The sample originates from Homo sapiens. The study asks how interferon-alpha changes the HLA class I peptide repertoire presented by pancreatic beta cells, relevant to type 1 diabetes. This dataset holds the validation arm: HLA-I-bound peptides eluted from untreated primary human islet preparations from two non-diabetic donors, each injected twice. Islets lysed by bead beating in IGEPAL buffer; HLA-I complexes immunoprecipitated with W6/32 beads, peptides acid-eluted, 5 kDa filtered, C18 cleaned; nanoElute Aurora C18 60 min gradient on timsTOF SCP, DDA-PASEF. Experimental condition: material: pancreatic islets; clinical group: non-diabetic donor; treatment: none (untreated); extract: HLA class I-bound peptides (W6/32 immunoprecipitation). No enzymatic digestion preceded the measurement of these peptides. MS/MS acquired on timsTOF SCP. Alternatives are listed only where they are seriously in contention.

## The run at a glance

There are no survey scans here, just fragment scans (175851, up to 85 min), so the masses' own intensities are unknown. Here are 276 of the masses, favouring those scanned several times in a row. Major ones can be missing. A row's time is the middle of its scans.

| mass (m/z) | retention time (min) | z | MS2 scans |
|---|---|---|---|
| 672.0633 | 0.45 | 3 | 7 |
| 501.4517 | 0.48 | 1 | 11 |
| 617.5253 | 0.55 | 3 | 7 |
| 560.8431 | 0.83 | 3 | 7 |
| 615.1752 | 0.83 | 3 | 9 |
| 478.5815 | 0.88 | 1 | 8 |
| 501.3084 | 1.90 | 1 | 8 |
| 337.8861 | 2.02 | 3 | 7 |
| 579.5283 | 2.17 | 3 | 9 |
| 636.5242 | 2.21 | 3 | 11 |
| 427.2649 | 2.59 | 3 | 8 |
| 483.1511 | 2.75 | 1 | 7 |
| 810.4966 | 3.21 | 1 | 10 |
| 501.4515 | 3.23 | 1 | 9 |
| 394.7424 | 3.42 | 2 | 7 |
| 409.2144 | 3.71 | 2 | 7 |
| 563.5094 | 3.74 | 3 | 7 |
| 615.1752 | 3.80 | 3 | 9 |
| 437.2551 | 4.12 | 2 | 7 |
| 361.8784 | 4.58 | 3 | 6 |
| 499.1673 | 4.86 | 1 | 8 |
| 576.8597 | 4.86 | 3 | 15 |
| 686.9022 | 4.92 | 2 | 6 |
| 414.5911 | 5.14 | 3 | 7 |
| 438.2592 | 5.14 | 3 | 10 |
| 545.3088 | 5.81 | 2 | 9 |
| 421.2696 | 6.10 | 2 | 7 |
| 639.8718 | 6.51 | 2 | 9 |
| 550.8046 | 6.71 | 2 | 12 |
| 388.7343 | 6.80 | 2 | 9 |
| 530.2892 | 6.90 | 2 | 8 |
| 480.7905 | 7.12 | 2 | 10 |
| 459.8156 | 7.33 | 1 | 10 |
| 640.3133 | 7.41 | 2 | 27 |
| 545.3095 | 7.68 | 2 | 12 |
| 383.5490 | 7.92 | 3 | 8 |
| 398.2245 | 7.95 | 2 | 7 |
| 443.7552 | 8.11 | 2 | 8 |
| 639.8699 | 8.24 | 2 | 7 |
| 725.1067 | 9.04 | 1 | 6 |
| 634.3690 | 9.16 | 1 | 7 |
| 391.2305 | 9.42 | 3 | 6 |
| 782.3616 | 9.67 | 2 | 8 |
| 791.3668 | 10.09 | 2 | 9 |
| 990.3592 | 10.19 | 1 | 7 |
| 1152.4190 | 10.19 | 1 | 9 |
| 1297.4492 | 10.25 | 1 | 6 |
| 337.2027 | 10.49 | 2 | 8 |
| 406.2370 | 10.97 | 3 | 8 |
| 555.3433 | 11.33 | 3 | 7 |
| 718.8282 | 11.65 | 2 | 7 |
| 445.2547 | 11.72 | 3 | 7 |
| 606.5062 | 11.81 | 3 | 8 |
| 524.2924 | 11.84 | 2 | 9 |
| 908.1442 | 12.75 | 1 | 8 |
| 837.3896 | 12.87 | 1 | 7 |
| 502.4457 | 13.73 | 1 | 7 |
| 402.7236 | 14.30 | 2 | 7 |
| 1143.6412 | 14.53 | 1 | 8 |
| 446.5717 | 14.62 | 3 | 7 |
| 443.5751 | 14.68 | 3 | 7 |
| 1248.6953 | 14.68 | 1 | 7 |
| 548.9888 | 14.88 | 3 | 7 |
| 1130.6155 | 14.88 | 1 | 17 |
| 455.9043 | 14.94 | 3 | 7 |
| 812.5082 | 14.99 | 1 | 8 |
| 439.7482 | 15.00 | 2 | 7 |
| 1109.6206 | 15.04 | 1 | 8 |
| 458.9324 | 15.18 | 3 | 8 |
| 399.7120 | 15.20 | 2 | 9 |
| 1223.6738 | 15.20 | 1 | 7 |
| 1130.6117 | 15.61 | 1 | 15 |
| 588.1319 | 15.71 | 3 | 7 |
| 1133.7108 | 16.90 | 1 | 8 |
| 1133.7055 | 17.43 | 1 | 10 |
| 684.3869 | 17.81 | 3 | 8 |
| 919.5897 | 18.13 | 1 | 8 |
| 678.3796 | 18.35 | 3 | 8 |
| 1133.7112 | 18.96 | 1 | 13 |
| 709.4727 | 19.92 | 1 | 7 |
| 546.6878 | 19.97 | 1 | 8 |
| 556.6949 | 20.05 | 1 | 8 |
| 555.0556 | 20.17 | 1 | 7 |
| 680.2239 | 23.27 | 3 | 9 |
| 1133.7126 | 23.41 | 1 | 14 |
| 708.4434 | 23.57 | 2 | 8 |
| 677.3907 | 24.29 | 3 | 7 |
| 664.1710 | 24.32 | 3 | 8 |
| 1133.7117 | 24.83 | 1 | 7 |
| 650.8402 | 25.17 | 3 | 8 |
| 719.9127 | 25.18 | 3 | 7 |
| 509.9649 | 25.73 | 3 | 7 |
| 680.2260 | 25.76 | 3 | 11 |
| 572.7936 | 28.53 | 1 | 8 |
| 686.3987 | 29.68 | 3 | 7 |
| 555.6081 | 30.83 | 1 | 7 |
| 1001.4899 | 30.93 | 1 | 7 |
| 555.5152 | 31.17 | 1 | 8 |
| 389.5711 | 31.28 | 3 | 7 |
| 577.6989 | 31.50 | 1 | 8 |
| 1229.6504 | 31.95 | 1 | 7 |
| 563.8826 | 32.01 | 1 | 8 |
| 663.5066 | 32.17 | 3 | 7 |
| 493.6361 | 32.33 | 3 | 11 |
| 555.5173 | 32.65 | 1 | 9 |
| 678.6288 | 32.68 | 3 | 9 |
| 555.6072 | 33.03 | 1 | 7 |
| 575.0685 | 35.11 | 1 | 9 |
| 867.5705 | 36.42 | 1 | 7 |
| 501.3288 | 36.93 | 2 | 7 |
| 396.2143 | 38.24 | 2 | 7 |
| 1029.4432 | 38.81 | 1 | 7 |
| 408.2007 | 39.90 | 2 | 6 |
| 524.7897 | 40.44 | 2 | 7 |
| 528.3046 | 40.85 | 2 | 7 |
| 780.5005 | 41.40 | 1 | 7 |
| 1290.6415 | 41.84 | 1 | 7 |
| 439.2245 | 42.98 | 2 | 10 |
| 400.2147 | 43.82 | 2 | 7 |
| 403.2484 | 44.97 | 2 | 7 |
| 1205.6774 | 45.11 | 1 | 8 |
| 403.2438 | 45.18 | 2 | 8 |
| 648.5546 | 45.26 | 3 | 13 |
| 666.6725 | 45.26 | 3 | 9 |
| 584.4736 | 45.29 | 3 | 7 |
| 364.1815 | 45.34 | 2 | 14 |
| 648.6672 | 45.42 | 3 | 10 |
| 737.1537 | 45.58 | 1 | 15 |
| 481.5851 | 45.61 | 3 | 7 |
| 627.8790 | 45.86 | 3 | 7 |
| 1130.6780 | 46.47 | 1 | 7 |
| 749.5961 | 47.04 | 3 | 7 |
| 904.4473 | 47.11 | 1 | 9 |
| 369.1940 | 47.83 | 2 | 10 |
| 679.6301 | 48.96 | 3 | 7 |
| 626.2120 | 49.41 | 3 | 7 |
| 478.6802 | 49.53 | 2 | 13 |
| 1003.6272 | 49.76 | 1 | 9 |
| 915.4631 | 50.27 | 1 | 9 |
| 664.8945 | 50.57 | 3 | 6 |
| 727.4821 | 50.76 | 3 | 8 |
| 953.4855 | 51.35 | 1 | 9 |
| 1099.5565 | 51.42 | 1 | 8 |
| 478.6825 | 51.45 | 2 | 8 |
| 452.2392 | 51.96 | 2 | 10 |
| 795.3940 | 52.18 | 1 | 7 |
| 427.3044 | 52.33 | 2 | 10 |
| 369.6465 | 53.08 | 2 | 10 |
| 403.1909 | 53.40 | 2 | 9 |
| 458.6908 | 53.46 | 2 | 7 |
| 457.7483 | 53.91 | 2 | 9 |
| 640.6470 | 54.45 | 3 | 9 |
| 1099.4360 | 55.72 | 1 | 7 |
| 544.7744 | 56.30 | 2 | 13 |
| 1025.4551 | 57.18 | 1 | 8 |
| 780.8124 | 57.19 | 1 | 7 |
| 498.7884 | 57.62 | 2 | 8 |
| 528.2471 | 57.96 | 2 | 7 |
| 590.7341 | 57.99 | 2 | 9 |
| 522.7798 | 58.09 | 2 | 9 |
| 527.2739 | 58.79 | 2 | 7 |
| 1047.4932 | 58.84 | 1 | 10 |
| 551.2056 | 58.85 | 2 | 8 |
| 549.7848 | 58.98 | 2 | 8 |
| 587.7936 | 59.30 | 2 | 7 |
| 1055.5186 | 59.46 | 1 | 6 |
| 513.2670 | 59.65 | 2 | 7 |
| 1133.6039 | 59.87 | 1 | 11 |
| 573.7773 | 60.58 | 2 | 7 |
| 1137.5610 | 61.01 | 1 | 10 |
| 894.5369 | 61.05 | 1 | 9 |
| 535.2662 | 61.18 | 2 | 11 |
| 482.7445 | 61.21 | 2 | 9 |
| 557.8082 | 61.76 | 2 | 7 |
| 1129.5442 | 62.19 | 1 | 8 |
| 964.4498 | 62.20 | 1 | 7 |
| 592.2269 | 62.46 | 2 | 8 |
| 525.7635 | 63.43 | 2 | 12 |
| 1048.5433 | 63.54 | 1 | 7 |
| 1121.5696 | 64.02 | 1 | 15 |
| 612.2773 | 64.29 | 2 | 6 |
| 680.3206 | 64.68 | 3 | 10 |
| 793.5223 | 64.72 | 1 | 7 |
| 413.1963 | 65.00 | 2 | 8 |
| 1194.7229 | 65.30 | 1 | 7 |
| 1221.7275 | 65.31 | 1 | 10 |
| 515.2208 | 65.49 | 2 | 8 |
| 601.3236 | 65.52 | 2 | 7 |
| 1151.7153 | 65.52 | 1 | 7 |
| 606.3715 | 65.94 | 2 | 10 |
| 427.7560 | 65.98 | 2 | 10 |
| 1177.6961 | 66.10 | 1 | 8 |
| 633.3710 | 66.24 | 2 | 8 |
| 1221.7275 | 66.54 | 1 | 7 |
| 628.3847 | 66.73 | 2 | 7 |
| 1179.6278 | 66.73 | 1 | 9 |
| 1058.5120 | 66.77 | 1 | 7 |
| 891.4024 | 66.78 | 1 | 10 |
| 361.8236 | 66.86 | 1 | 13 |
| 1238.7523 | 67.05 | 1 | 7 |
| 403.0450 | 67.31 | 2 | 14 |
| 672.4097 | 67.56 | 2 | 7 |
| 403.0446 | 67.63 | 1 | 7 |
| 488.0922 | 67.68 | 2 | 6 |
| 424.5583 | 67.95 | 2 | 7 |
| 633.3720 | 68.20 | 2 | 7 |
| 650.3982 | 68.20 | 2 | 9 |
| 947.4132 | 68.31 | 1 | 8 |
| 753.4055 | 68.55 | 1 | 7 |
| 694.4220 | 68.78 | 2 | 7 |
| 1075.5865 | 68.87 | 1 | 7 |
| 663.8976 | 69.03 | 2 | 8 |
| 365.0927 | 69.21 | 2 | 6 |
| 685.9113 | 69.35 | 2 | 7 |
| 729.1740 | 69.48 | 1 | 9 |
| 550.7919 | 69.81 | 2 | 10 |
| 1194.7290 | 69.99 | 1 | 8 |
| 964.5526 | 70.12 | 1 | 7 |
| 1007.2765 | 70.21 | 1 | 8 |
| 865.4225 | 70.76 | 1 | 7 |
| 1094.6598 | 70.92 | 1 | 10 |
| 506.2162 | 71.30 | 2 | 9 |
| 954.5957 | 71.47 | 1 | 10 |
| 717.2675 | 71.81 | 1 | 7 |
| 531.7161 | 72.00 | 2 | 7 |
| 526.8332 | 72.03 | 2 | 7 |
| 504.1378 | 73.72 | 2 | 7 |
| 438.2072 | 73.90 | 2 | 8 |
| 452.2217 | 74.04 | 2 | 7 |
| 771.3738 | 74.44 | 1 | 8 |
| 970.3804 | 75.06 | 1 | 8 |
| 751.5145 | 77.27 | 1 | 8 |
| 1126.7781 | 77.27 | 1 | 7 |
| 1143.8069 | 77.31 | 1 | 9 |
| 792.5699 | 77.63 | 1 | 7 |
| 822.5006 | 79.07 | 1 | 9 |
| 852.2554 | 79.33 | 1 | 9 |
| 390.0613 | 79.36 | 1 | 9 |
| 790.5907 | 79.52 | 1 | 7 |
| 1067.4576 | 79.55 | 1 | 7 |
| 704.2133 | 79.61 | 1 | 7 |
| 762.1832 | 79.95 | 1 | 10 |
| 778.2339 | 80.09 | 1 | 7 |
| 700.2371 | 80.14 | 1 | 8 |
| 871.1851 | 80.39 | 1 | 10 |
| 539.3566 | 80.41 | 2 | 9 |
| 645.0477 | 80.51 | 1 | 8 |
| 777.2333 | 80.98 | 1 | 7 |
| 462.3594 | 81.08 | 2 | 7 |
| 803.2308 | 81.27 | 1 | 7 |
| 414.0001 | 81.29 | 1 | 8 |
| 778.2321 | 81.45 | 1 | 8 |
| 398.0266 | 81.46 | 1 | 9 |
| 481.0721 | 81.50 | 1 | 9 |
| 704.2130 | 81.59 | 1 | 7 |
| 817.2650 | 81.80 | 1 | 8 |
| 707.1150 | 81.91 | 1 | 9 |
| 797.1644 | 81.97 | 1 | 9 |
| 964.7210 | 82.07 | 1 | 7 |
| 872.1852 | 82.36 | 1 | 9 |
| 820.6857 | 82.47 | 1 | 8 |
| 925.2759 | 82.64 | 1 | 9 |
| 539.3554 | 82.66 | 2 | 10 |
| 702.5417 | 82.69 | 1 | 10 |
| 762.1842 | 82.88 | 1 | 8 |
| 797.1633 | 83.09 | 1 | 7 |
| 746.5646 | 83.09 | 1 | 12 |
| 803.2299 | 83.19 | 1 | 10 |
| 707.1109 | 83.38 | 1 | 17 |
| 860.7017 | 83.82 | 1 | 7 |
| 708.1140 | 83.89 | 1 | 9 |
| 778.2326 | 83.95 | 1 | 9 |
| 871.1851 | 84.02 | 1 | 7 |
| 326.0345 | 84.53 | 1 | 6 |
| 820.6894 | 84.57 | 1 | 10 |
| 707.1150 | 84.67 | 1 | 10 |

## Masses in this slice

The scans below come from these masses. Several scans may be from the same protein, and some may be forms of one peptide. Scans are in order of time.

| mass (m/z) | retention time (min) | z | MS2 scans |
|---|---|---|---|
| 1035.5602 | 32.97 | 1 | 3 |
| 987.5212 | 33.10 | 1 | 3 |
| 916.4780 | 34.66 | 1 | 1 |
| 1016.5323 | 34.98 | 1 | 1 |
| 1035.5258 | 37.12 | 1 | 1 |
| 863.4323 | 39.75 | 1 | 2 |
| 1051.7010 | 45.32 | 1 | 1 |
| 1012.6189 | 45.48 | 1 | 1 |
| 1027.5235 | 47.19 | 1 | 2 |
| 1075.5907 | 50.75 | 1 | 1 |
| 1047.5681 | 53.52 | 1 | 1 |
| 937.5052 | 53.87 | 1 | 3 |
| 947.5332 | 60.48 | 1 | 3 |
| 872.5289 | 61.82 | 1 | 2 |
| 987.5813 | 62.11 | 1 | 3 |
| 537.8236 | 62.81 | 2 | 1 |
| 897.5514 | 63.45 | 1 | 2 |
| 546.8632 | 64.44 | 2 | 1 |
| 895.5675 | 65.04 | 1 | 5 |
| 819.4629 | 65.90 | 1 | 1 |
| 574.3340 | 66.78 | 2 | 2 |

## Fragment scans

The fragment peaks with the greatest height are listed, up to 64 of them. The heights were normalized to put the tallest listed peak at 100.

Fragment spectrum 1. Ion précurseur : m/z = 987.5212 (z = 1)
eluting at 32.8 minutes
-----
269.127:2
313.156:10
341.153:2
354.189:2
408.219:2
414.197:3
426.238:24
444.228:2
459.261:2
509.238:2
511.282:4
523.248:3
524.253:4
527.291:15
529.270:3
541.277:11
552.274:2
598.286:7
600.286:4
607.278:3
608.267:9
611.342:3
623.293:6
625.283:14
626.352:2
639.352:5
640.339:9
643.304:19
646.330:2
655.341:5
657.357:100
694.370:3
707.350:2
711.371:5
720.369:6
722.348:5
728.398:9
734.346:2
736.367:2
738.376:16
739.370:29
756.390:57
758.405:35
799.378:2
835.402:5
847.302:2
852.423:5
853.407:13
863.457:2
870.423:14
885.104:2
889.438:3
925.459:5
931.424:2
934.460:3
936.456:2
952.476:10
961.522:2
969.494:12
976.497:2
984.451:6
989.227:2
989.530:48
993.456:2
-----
Peaks accounted for: 313.156 = int PTN; 414.197 = int TPTN; 426.238 = int PTNI; 459.261 = y4; 639.352 = y6-18; 640.339 = y6-17; 643.304 = b6; 657.357 = y6; 728.398 = a7; 738.376 = b7-18; 739.370 = b7-17; 756.390 = b7; 758.405 = y7; 852.423 = b8-18; 853.407 = b8-17; 870.423 = b8; 969.494 = p-18
Potential peptides:
- TQTPTNINV (very high)

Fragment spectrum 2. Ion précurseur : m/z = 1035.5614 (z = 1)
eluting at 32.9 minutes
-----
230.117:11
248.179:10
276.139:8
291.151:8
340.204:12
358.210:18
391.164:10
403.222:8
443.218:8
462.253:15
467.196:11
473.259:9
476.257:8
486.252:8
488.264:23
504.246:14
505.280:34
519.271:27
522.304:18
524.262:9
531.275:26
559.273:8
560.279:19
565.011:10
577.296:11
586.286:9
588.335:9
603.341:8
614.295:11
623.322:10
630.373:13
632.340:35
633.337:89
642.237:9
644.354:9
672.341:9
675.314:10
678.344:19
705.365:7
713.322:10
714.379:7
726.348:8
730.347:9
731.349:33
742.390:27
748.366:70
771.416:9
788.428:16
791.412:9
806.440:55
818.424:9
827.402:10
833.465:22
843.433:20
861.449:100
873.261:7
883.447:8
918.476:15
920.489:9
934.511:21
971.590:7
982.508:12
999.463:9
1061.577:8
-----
Peaks accounted for: 230.117 = b2; 276.139 = int FQ; 358.210 = b3; 391.164 = int FQD; 403.222 = y4; 488.264 = b4-17; 504.246 = int FQDL; 505.280 = b4; 531.275 = y5; 633.337 = b5; 678.344 = y6; 730.347 = b6-18; 731.349 = b6-17; 748.366 = b6; 788.428 = y7-18; 806.440 = y7; 833.465 = a7; 843.433 = b7-18; 861.449 = b7; 918.476 = b8; 934.511 = y8
Potential peptides:
- TQKFQDLGV (very high)

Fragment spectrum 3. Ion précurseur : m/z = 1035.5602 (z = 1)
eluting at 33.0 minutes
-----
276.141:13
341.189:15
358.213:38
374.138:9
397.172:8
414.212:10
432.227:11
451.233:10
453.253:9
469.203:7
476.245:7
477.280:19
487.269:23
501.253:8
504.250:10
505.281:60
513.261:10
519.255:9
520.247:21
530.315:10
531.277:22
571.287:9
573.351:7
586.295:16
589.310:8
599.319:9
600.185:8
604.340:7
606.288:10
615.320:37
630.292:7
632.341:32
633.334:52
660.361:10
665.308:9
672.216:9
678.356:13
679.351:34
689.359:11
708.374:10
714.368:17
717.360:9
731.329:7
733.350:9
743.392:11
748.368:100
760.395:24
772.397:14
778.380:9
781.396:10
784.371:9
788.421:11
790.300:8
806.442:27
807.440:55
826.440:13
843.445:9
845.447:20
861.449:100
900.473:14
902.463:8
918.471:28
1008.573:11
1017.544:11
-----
Same precursor as scan 2 and at about the same time. The peaks in common include scan 2's b4, b5, b6, b7, b8, y5, y6 and y7.
Peaks accounted for: 358.213 = b3; 477.280 = a4; 487.269 = b4-18; 504.250 = int FQDL; 505.281 = b4; 513.261 = y5-18; 519.255 = int KFQD; 531.277 = y5; 615.320 = b5-18; 633.334 = b5; 678.356 = y6; 731.329 = b6-17; 748.368 = b6; 788.421 = y7-18; 806.442 = y7; 843.445 = b7-18; 861.449 = b7; 900.473 = b8-18; 918.471 = b8; 1017.544 = p-18
Potential peptides:
- TQKFQDLGV (very high)

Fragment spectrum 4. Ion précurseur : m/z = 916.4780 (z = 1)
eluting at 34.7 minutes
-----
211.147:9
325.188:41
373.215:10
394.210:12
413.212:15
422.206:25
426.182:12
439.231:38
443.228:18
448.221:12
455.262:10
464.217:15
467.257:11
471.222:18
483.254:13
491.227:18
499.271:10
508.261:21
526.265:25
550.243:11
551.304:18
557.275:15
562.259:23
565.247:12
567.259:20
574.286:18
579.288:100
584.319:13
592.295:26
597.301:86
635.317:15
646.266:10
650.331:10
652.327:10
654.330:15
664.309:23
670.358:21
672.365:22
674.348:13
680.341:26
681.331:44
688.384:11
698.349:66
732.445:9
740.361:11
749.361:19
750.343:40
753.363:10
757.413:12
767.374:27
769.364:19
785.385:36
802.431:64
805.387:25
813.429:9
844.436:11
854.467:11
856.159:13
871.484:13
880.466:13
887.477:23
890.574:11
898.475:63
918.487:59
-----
Peaks accounted for: 211.147 = int PI; 325.188 = b3; 373.215 = y4-18; 422.206 = b4-17; 439.231 = b4; 483.254 = int PINSA; 526.265 = b5; 574.286 = y6-18; 579.288 = b6-18; 592.295 = y6; 597.301 = b6; 670.358 = a7; 680.341 = b7-18; 698.349 = b7; 767.374 = b8-18; 785.385 = b8; 802.431 = y8
Potential peptides:
- NPINSATSI (very high)

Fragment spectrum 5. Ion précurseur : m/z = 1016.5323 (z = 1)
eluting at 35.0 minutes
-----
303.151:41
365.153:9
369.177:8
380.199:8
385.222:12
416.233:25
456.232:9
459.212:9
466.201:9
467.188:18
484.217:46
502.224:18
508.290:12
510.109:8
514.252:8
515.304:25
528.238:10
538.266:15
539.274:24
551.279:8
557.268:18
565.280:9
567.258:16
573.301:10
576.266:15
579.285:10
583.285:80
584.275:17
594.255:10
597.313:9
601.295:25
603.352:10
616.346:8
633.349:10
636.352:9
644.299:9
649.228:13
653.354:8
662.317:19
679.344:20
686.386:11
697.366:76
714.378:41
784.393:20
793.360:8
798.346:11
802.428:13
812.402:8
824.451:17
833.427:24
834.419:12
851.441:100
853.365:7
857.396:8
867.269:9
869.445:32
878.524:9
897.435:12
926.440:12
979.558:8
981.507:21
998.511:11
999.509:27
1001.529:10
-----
Peaks accounted for: 303.151 = y2; 416.233 = y3; 484.217 = b5-18; 502.224 = b5; 515.304 = y4; 573.301 = a6; 583.285 = b6-18; 584.275 = b6-17; 601.295 = b6; 616.346 = y5; 686.386 = a7; 697.366 = b7-17; 714.378 = b7; 784.393 = y7-17; 833.427 = b8-18; 834.419 = b8-17; 851.441 = b8; 897.435 = y8-18; 998.511 = p-18; 999.509 = p-17
Potential peptides:
- TNQGTVIHF (very high)

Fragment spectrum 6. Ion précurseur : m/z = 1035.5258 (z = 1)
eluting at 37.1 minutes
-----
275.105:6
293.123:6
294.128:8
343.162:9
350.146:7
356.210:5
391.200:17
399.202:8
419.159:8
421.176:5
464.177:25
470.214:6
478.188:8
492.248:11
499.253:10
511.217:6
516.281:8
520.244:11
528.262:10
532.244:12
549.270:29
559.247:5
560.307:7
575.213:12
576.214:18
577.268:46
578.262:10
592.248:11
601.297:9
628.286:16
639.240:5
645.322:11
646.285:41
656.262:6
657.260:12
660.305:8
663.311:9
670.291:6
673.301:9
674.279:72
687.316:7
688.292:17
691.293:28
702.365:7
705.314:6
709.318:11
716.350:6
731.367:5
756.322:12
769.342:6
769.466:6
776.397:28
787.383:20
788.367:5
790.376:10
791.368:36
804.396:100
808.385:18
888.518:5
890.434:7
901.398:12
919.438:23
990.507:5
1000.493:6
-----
Peaks accounted for: 391.200 = b3; 399.202 = int GNIN; 421.176 = int QYE; 464.177 = int YEGN; 492.248 = a4; 499.253 = y5-17; 516.281 = y5; 520.244 = b4; 549.270 = a5; 559.247 = b5-18; 577.268 = b5; 578.262 = b5 isotope; 628.286 = y6-17; 645.322 = y6; 673.301 = b6-18; 674.279 = b6-17; 776.397 = a7; 787.383 = b7-17; 790.376 = y7-18; 791.368 = y7-17; 804.396 = b7; 808.385 = y7; 901.398 = b8-17; 919.438 = y8-17
Potential peptides:
- VQYEGNINV (very high)

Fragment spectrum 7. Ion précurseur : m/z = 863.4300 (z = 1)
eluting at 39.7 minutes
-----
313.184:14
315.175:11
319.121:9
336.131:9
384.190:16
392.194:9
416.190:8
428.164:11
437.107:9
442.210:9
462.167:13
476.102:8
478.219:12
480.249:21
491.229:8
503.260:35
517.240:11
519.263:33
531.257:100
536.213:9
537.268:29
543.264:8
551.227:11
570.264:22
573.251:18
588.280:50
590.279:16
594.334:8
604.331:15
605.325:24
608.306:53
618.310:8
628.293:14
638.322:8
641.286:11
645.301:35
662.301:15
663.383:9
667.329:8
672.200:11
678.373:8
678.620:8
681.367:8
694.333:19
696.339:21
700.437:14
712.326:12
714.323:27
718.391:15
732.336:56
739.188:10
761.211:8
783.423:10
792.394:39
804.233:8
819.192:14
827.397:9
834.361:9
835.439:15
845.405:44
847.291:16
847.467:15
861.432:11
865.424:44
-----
Peaks accounted for: 384.190 = b5; 480.249 = y5; 503.260 = a6; 517.240 = int PSAGFG; 519.263 = y6-18; 531.257 = b6; 537.268 = y6; 570.264 = b7-18; 588.280 = b7; 608.306 = y7; 645.301 = b8; 714.323 = b9-18; 732.336 = b9; 792.394 = y9
Potential peptides:
- APSAGFGGSL (very high)

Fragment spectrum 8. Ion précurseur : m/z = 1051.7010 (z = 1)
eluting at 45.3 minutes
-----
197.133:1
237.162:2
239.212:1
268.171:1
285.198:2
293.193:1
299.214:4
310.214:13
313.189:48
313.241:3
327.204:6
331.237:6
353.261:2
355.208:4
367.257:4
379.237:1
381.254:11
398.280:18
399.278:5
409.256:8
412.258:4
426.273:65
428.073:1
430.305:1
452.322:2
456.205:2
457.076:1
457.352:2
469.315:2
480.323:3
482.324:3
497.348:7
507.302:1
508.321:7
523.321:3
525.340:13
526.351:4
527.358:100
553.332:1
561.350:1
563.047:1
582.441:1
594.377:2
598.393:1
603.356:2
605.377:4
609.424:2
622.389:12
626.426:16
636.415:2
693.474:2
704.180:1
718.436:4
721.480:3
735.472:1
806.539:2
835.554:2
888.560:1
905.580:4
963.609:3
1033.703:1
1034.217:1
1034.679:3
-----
Peaks accounted for: 197.133 = int VP; 285.198 = a3; 310.214 = int IVP; 313.189 = b3; 327.204 = int VNI; 331.237 = y3; 381.254 = int PVIA; 398.280 = a4; 399.278 = a4 isotope; 426.273 = b4; 430.305 = y4; 497.348 = a5; 508.321 = b5-17; 525.340 = b5; 526.351 = b5 isotope; 527.358 = y5; 605.377 = b6-17; 622.389 = b6; 626.426 = y6; 888.560 = b9-17; 905.580 = b9; 1034.679 = p-17
Potential peptides:
- VVNIVPVIAK (very high)

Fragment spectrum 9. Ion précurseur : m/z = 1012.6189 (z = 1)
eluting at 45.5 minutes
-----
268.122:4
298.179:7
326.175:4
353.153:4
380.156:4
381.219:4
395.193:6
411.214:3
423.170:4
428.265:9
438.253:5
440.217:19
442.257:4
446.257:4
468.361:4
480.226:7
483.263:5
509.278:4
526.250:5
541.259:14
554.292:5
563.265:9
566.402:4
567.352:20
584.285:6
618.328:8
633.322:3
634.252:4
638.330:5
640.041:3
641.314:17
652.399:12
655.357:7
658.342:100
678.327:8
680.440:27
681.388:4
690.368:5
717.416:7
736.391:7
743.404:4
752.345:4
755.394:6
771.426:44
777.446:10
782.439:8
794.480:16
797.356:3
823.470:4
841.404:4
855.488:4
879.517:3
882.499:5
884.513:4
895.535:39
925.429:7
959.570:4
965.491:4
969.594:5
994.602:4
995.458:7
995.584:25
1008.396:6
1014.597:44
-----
Peaks accounted for: 326.175 = int LPD; 440.217 = int PDLN; 446.257 = y4; 541.259 = int PDLNT; 567.352 = b5; 641.314 = y6-17; 658.342 = y6; 680.440 = b6; 771.426 = y7; 777.446 = b7-17; 794.480 = b7; 884.513 = y8; 895.535 = b8; 994.602 = p-18; 995.584 = p-17
Potential peptides:
- KILPDLNTV (very high)

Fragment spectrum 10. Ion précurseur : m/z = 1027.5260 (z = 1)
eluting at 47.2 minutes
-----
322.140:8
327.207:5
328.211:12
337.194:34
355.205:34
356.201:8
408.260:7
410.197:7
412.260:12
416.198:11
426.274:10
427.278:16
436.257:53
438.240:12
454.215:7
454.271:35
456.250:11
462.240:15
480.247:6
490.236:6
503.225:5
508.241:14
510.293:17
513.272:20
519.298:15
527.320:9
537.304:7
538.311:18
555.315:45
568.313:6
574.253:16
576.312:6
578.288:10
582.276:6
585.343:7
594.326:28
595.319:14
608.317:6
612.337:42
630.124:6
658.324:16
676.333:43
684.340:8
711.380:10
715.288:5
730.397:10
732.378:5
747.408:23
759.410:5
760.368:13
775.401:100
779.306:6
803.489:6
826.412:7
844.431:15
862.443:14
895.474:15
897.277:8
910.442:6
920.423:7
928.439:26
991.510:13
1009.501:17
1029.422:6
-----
Peaks accounted for: 322.140 = int TGY; 327.207 = a4; 355.205 = b4; 416.198 = y3; 426.274 = a5; 436.257 = b5-18; 454.271 = b5; 456.250 = int PASVT; 513.272 = int PASVTG; 527.320 = a6; 537.304 = b6-18; 555.315 = b6; 574.253 = y5; 594.326 = b7-18; 595.319 = b7-18 isotope; 612.337 = b7; 747.408 = a8; 760.368 = y7; 775.401 = b8; 844.431 = b9-18; 862.443 = b9; 910.442 = y9-18; 928.439 = y9; 1009.501 = p-18
Potential peptides:
- VPASVTGYSF (very high)

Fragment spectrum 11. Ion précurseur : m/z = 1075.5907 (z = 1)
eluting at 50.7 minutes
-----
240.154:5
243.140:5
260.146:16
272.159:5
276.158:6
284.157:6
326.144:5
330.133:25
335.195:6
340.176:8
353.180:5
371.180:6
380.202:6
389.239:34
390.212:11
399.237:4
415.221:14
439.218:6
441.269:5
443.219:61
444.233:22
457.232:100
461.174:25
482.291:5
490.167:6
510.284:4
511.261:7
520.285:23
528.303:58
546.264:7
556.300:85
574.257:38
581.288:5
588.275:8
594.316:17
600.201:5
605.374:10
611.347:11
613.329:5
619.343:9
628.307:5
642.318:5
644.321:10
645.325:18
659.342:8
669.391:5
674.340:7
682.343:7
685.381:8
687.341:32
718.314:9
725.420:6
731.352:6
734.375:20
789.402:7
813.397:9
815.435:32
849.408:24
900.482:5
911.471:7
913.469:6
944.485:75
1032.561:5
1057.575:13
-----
Peaks accounted for: 260.146 = int MK; 330.133 = int DDV; 389.239 = y3; 439.218 = b4-18; 443.219 = int IDDV; 457.232 = b4; 461.174 = int DDVM; 520.285 = y4; 528.303 = a5; 556.300 = b5; 619.343 = y5; 659.342 = a6; 687.341 = b6; 734.375 = y6; 815.435 = b7; 849.408 = y7; 944.485 = b8; 1057.575 = p-18
Potential peptides:
- IIDDVMKEL (very high)

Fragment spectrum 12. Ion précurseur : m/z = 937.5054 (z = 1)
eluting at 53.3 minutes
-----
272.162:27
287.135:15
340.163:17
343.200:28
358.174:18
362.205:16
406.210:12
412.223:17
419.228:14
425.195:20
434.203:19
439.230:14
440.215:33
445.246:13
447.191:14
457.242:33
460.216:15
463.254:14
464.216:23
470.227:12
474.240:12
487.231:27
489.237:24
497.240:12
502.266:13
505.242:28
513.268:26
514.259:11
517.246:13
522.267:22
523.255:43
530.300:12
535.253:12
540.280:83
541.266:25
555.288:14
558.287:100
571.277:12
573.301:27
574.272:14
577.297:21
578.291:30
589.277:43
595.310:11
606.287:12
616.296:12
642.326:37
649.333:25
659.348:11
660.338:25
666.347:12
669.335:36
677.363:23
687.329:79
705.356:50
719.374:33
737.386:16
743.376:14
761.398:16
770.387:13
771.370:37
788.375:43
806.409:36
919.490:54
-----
Peaks accounted for: 272.162 = b3; 287.135 = int ANT; 343.200 = b4; 358.174 = int AANT; 362.205 = y3-18; 434.203 = int ANTF; 439.230 = b5-18; 440.215 = b5-17; 457.242 = b5; 463.254 = y4-18; 464.216 = int NTFT; 530.300 = a6; 540.280 = b6-18; 541.266 = b6-17; 558.287 = b6; 577.297 = y5-18; 578.291 = y5-17; 595.310 = y5; 666.347 = y6; 677.363 = a7; 705.356 = b7; 719.374 = y7-18; 737.386 = y7; 806.409 = b8; 919.490 = p-18
Potential peptides:
- SLAANTFTI (very high)

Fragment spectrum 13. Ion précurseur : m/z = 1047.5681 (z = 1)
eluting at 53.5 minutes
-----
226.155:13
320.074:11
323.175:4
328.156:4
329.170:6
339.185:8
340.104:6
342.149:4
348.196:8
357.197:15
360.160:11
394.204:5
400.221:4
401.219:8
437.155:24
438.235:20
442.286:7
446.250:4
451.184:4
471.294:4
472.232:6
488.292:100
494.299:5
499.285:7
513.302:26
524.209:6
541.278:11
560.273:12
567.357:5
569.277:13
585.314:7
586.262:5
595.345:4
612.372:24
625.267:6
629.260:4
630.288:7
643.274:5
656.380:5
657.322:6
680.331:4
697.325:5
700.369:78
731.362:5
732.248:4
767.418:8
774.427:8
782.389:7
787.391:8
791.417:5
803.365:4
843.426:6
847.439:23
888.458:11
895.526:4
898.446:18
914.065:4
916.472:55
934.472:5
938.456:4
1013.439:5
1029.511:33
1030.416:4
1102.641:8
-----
Peaks accounted for: 226.155 = int PK; 348.196 = b3; 357.197 = int PKM; 360.160 = int FPD; 438.235 = int PDPK; 488.292 = y4; 560.273 = b5; 569.277 = int PDPKM; 585.314 = y5-18; 657.322 = b6; 700.369 = y6; 767.418 = b7-18; 847.439 = y7; 888.458 = a8; 898.446 = b8-18; 916.472 = b8; 934.472 = y8
Potential peptides:
- ISFPDPKML (very high)

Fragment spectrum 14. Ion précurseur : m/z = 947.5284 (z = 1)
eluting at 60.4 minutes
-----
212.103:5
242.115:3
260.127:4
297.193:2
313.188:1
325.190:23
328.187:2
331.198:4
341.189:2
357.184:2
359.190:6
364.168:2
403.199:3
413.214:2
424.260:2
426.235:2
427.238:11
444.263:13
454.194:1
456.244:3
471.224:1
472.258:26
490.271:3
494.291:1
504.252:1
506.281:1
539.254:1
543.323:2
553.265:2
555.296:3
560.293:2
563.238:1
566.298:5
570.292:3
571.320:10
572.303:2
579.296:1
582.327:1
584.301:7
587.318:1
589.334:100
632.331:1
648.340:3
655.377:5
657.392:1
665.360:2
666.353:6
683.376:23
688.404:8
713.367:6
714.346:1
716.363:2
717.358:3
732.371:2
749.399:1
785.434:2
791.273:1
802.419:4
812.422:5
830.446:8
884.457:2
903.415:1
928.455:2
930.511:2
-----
Peaks accounted for: 212.103 = int PN; 260.127 = b3; 325.190 = int PNL; 331.198 = a4; 341.189 = b4-18; 359.190 = b4; 424.260 = int VPNL; 456.244 = b5; 472.258 = int PNLF; 553.265 = b6-17; 570.292 = b6; 572.303 = y5-17; 589.334 = y5; 655.377 = a7; 665.360 = b7-18; 666.353 = b7-17; 683.376 = b7; 688.404 = y6; 812.422 = b8-18; 830.446 = b8; 930.511 = p-17
Potential peptides:
- TSAVPNLFV (very high)

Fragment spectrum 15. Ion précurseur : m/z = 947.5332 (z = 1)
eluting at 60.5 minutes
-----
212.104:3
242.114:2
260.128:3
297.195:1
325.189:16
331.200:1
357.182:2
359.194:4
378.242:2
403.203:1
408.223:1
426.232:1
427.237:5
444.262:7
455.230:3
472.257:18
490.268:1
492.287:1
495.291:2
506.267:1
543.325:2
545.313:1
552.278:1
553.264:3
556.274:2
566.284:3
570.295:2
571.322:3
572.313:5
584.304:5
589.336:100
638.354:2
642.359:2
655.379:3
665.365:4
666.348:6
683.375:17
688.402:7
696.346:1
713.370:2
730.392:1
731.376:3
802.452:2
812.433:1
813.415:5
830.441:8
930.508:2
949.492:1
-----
Same precursor as scan 14 and at about the same time. Recurring here: that scan's b3, b4, b6, b7, b8, y5 and y6.
Peaks accounted for: 212.104 = int PN; 260.128 = b3; 325.189 = int PNL; 331.200 = a4; 359.194 = b4; 378.242 = y3; 472.257 = int PNLF; 492.287 = y4; 552.278 = b6-18; 553.264 = b6-17; 570.295 = b6; 572.313 = y5-17; 589.336 = y5; 655.379 = a7; 665.365 = b7-18; 666.348 = b7-17; 683.375 = b7; 688.402 = y6; 802.452 = a8; 812.433 = b8-18; 813.415 = b8-17; 830.441 = b8; 930.508 = p-17
Potential peptides:
- TSAVPNLFV (very high)

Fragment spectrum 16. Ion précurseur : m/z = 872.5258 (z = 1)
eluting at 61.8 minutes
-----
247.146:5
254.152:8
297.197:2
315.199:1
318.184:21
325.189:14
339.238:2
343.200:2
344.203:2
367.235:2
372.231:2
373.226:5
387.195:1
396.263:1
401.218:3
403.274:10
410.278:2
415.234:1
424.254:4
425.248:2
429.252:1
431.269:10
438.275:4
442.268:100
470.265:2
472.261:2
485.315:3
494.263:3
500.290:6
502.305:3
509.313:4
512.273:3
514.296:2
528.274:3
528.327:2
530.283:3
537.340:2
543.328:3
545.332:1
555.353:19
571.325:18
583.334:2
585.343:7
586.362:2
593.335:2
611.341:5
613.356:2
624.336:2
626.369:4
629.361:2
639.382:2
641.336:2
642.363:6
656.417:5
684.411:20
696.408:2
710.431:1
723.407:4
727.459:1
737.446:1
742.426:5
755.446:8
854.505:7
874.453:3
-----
Peaks accounted for: 247.146 = b2; 254.152 = int PGV; 318.184 = b3; 325.189 = int PGVA; 367.235 = int LPGV; 403.274 = a4; 431.269 = b4; 442.268 = y5; 528.327 = b5; 555.353 = y6; 585.343 = b6; 656.417 = a7; 684.411 = b7; 727.459 = a8; 737.446 = b8-18; 755.446 = b8; 854.505 = p-18
Potential peptides:
- FVALPGVAV (very high)

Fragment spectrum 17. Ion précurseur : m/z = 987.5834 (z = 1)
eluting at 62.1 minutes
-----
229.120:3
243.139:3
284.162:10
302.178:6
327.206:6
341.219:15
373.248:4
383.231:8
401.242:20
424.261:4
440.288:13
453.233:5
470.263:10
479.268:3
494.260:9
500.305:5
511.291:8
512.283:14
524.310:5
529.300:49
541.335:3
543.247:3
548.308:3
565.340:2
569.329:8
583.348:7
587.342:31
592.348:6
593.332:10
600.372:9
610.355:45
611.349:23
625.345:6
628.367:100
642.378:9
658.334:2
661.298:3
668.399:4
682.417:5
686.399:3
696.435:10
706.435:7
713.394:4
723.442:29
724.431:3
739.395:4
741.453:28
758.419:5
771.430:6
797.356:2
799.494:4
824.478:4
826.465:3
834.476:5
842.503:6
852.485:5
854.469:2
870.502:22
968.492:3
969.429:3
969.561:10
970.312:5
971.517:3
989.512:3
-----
Peaks accounted for: 229.120 = y2-18; 243.139 = int LE; 302.178 = b3; 327.206 = int VQV; 341.219 = int IVQ; 373.248 = a4; 383.231 = b4-18; 401.242 = b4; 440.288 = int IVQV; 470.263 = int QVLE; 511.291 = b5-18; 529.300 = b5; 569.329 = y5-18; 587.342 = y5; 600.372 = a6; 610.355 = b6-18; 611.349 = b6-17; 628.367 = b6; 668.399 = y6-18; 686.399 = y6; 723.442 = b7-18; 724.431 = b7-17; 741.453 = b7; 799.494 = y7; 842.503 = a8; 852.485 = b8-18; 870.502 = b8; 969.561 = p-18
Potential peptides:
- STIVQVLEV (very high)

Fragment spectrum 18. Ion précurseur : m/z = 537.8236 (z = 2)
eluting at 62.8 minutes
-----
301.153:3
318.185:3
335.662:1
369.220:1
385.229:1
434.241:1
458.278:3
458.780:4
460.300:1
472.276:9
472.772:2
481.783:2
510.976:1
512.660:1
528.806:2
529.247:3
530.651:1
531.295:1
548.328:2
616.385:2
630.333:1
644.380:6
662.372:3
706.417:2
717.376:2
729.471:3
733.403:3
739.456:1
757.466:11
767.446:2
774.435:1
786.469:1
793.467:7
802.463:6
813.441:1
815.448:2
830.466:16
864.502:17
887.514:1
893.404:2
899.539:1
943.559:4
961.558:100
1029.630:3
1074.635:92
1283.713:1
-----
Peaks accounted for: 318.185 = y2; 369.220 = b4; 434.241 = int ASKF; 472.276 = b8^2; 472.772 = y8-17^2; 531.295 = int PASKF; 616.385 = a6; 644.380 = b6; 729.471 = a7; 739.456 = b7-18; 757.466 = b7; 793.467 = y6; 864.502 = y7; 943.559 = b8; 961.558 = y8; 1074.635 = p
Potential peptides:
- LPASKFLWL (very high)

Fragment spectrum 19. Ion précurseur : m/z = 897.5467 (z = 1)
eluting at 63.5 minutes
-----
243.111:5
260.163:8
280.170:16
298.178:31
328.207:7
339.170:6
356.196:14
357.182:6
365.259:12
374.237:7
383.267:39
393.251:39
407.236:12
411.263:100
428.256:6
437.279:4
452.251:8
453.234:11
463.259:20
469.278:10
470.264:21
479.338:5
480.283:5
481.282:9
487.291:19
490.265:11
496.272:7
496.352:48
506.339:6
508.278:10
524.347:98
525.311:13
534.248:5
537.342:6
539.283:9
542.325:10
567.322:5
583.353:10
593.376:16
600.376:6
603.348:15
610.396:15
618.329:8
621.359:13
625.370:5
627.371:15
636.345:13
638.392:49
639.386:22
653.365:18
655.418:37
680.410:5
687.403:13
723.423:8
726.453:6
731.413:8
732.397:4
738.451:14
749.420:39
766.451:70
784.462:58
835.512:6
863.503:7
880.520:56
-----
Peaks accounted for: 243.111 = int NQ; 260.163 = y2; 298.178 = b3; 356.196 = y3-18; 383.267 = a4; 393.251 = b4-18; 411.263 = b4; 428.256 = int SILN; 469.278 = y4-18; 470.264 = y4-17; 487.291 = y4; 496.352 = a5; 506.339 = b5-18; 524.347 = b5; 525.311 = int PSILN; 583.353 = y5-17; 600.376 = y5; 610.396 = a6; 621.359 = b6-17; 638.392 = b6; 639.386 = b6 isotope; 653.365 = int PSILNQ; 687.403 = y6; 738.451 = a7; 749.420 = b7-17; 766.451 = b7; 784.462 = y7; 880.520 = p-17
Potential peptides:
- LPSILNQL (very high)

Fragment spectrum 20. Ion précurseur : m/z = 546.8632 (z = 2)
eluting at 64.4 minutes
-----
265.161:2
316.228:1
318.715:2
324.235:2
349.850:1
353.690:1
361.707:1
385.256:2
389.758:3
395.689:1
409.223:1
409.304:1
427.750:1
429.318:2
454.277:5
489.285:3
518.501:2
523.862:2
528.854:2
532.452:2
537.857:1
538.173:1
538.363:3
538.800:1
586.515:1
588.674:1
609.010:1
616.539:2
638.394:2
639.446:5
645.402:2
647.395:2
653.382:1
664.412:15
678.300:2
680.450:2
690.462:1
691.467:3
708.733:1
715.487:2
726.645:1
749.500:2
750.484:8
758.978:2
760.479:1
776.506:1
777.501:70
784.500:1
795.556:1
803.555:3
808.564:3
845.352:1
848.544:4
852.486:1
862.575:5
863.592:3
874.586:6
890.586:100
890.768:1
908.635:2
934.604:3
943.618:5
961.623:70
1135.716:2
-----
Peaks accounted for: 316.228 = y3; 324.235 = int PLL; 389.758 = y7-17^2; 429.318 = y4; 454.277 = b4; 537.857 = p-18^2; 639.446 = y6; 647.395 = b6-17; 664.412 = b6; 690.462 = int PLRPLL; 749.500 = a7; 760.479 = b7-17; 777.501 = b7; 795.556 = y7; 890.586 = b8; 908.635 = y8; 943.618 = b9-18; 961.623 = b9
Potential peptides:
- SPLRPLLLAL (very high)

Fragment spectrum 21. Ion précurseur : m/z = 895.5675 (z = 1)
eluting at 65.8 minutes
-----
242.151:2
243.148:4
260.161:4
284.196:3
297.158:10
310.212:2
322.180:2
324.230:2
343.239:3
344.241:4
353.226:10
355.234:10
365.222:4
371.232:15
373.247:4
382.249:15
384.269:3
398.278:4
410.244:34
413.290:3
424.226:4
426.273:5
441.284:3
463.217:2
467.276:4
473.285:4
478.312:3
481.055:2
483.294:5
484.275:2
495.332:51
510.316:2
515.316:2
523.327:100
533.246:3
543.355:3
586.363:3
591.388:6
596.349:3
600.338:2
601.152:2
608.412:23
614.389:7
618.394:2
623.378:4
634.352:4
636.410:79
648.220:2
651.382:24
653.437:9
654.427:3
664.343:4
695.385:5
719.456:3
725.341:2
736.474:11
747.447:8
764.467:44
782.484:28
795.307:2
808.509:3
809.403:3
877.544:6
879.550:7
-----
Peaks accounted for: 242.151 = y2-18; 260.161 = y2; 284.196 = int GLL; 297.158 = int PAAG; 353.226 = b4; 355.234 = y3-18; 373.247 = y3; 382.249 = a5; 410.244 = b5; 495.332 = a6; 523.327 = b6; 543.355 = y5; 608.412 = a7; 614.389 = y6; 618.394 = b7-18; 636.410 = b7; 736.474 = a8; 747.447 = b8-17; 764.467 = b8; 782.484 = y8; 877.544 = p-18
Potential peptides:
- LPAAGLLQL (very high)

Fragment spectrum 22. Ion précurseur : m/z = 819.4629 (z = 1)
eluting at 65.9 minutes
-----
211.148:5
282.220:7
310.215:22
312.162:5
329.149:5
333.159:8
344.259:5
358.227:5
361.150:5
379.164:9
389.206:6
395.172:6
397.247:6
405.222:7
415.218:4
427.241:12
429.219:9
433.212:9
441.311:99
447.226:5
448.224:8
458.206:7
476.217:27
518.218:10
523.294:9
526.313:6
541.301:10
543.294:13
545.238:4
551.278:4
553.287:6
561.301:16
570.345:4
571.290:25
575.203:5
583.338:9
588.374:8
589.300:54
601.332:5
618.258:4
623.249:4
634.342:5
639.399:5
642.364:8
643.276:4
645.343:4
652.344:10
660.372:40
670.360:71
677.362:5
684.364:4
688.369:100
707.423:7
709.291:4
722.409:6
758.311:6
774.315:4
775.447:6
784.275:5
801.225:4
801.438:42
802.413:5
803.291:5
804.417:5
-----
Peaks accounted for: 211.148 = int PL; 310.215 = int PLV; 344.259 = y3; 361.150 = b4-18; 379.164 = b4; 441.311 = y4; 448.224 = a5; 458.206 = b5-18; 476.217 = b5; 561.301 = a6; 571.290 = b6-18; 588.374 = y5; 589.300 = b6; 660.372 = a7; 670.360 = b7-18; 688.369 = b7
Potential peptides:
- SGSFPLVL (moderate)
- GAYSPIVL (very low)
The fragments do not clearly separate these candidates.

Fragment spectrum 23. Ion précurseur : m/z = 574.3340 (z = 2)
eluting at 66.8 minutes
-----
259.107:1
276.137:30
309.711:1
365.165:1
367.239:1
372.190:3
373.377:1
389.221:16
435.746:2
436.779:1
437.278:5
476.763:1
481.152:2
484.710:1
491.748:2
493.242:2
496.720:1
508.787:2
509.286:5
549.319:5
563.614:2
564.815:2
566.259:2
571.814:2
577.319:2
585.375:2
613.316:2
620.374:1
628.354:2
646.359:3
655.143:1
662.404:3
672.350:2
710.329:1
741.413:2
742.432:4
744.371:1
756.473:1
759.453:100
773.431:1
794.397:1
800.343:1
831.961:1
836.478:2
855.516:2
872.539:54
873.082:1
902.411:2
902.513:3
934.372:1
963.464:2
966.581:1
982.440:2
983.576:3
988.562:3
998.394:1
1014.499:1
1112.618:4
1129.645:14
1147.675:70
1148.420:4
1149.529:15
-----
Peaks accounted for: 259.107 = b2-17; 276.137 = b2; 372.190 = b3-17; 389.221 = b3; 436.779 = y7^2; 508.787 = b8^2; 549.319 = y4; 628.354 = int PIRFN; 662.404 = y5; 742.432 = y6-17; 759.453 = y6; 855.516 = y7-17; 872.539 = y7; 983.576 = y8-17; 1147.675 = p
Potential peptides:
- FQLPIRFNL (very high)

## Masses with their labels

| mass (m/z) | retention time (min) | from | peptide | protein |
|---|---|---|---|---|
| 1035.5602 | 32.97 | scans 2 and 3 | TQKFQDLGV | SEPTIN9 |
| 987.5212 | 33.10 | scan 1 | TQTPTNINV | SLFN5 |
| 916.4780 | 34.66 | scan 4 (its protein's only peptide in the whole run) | NPINSATSI | RWDD4 (rests on one peptide) |
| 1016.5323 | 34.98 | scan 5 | TNQGTVIHF | BTF3 |
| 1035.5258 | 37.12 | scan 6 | VQYEGNINV | SLFN5 |
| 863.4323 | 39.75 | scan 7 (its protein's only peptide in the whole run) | APSAGFGGSL | ULK1 (rests on one peptide) |
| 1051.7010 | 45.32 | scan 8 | VVNIVPVIAK | SEPTIN9 |
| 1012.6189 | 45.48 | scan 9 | KILPDLNTV | URB1 |
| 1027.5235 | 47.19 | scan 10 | VPASVTGYSF | ADD1 |
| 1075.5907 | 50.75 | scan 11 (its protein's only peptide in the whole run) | IIDDVMKEL | CEP76 (rests on one peptide) |
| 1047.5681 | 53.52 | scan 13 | ISFPDPKML | TARS1 |
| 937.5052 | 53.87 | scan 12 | SLAANTFTI | BTF3 |
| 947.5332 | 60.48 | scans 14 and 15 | TSAVPNLFV | ADD1 |
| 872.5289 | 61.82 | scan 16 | FVALPGVAV | COX6A1 |
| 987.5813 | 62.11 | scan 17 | STIVQVLEV | URB1 |
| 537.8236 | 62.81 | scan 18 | LPASKFLWL | URB1 |
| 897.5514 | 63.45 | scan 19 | LPSILNQL | BTF3 |
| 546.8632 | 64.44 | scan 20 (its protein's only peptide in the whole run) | SPLRPLLLAL | SYCN (rests on one peptide) |
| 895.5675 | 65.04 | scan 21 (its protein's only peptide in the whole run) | LPAAGLLQL | KLHL2 (rests on one peptide) |
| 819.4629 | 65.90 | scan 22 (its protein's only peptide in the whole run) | SGSFPLVL (uncertain) | TEF, if the peptide is right (rests on one peptide) |
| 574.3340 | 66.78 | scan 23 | FQLPIRFNL | TARS1 (or a close relative) |

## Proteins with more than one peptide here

- Scans 1 and 6: 2 peptides of Schlafen family member 5 (SLFN5, Q08AF3). These scans cover residues 141-149 and 162-170 of its 891 residues.
- Scans 2, 3 and 8: 2 peptides of Septin-9 (SEPTIN9, Q9UHD8). These scans cover residues 60-68 and 436-445 of its 586 residues.
- Scans 5, 12 and 19: 3 peptides of Transcription factor BTF3 (BTF3, P20290). These scans cover residues 110-118, 126-134 and 147-154 of its 206 residues.
- Scans 9, 17 and 18: 3 peptides of Nucleolar pre-ribosomal-associated protein 1 (URB1, O60287). These scans cover residues 212-220, 503-511 and 612-620 of its 2271 residues.
- Scans 10, 14 and 15: 2 peptides of Alpha-adducin (ADD1, P35611). These scans cover residues 412-421 and 482-490 of its 737 residues.
- Scans 13 and 23: 2 peptides of Threonine--tRNA ligase 1, cytoplasmic (TARS1, P26639). These scans cover residues 300-308 and 565-573 of its 723 residues. 1 of the peptides could also come from a close relative.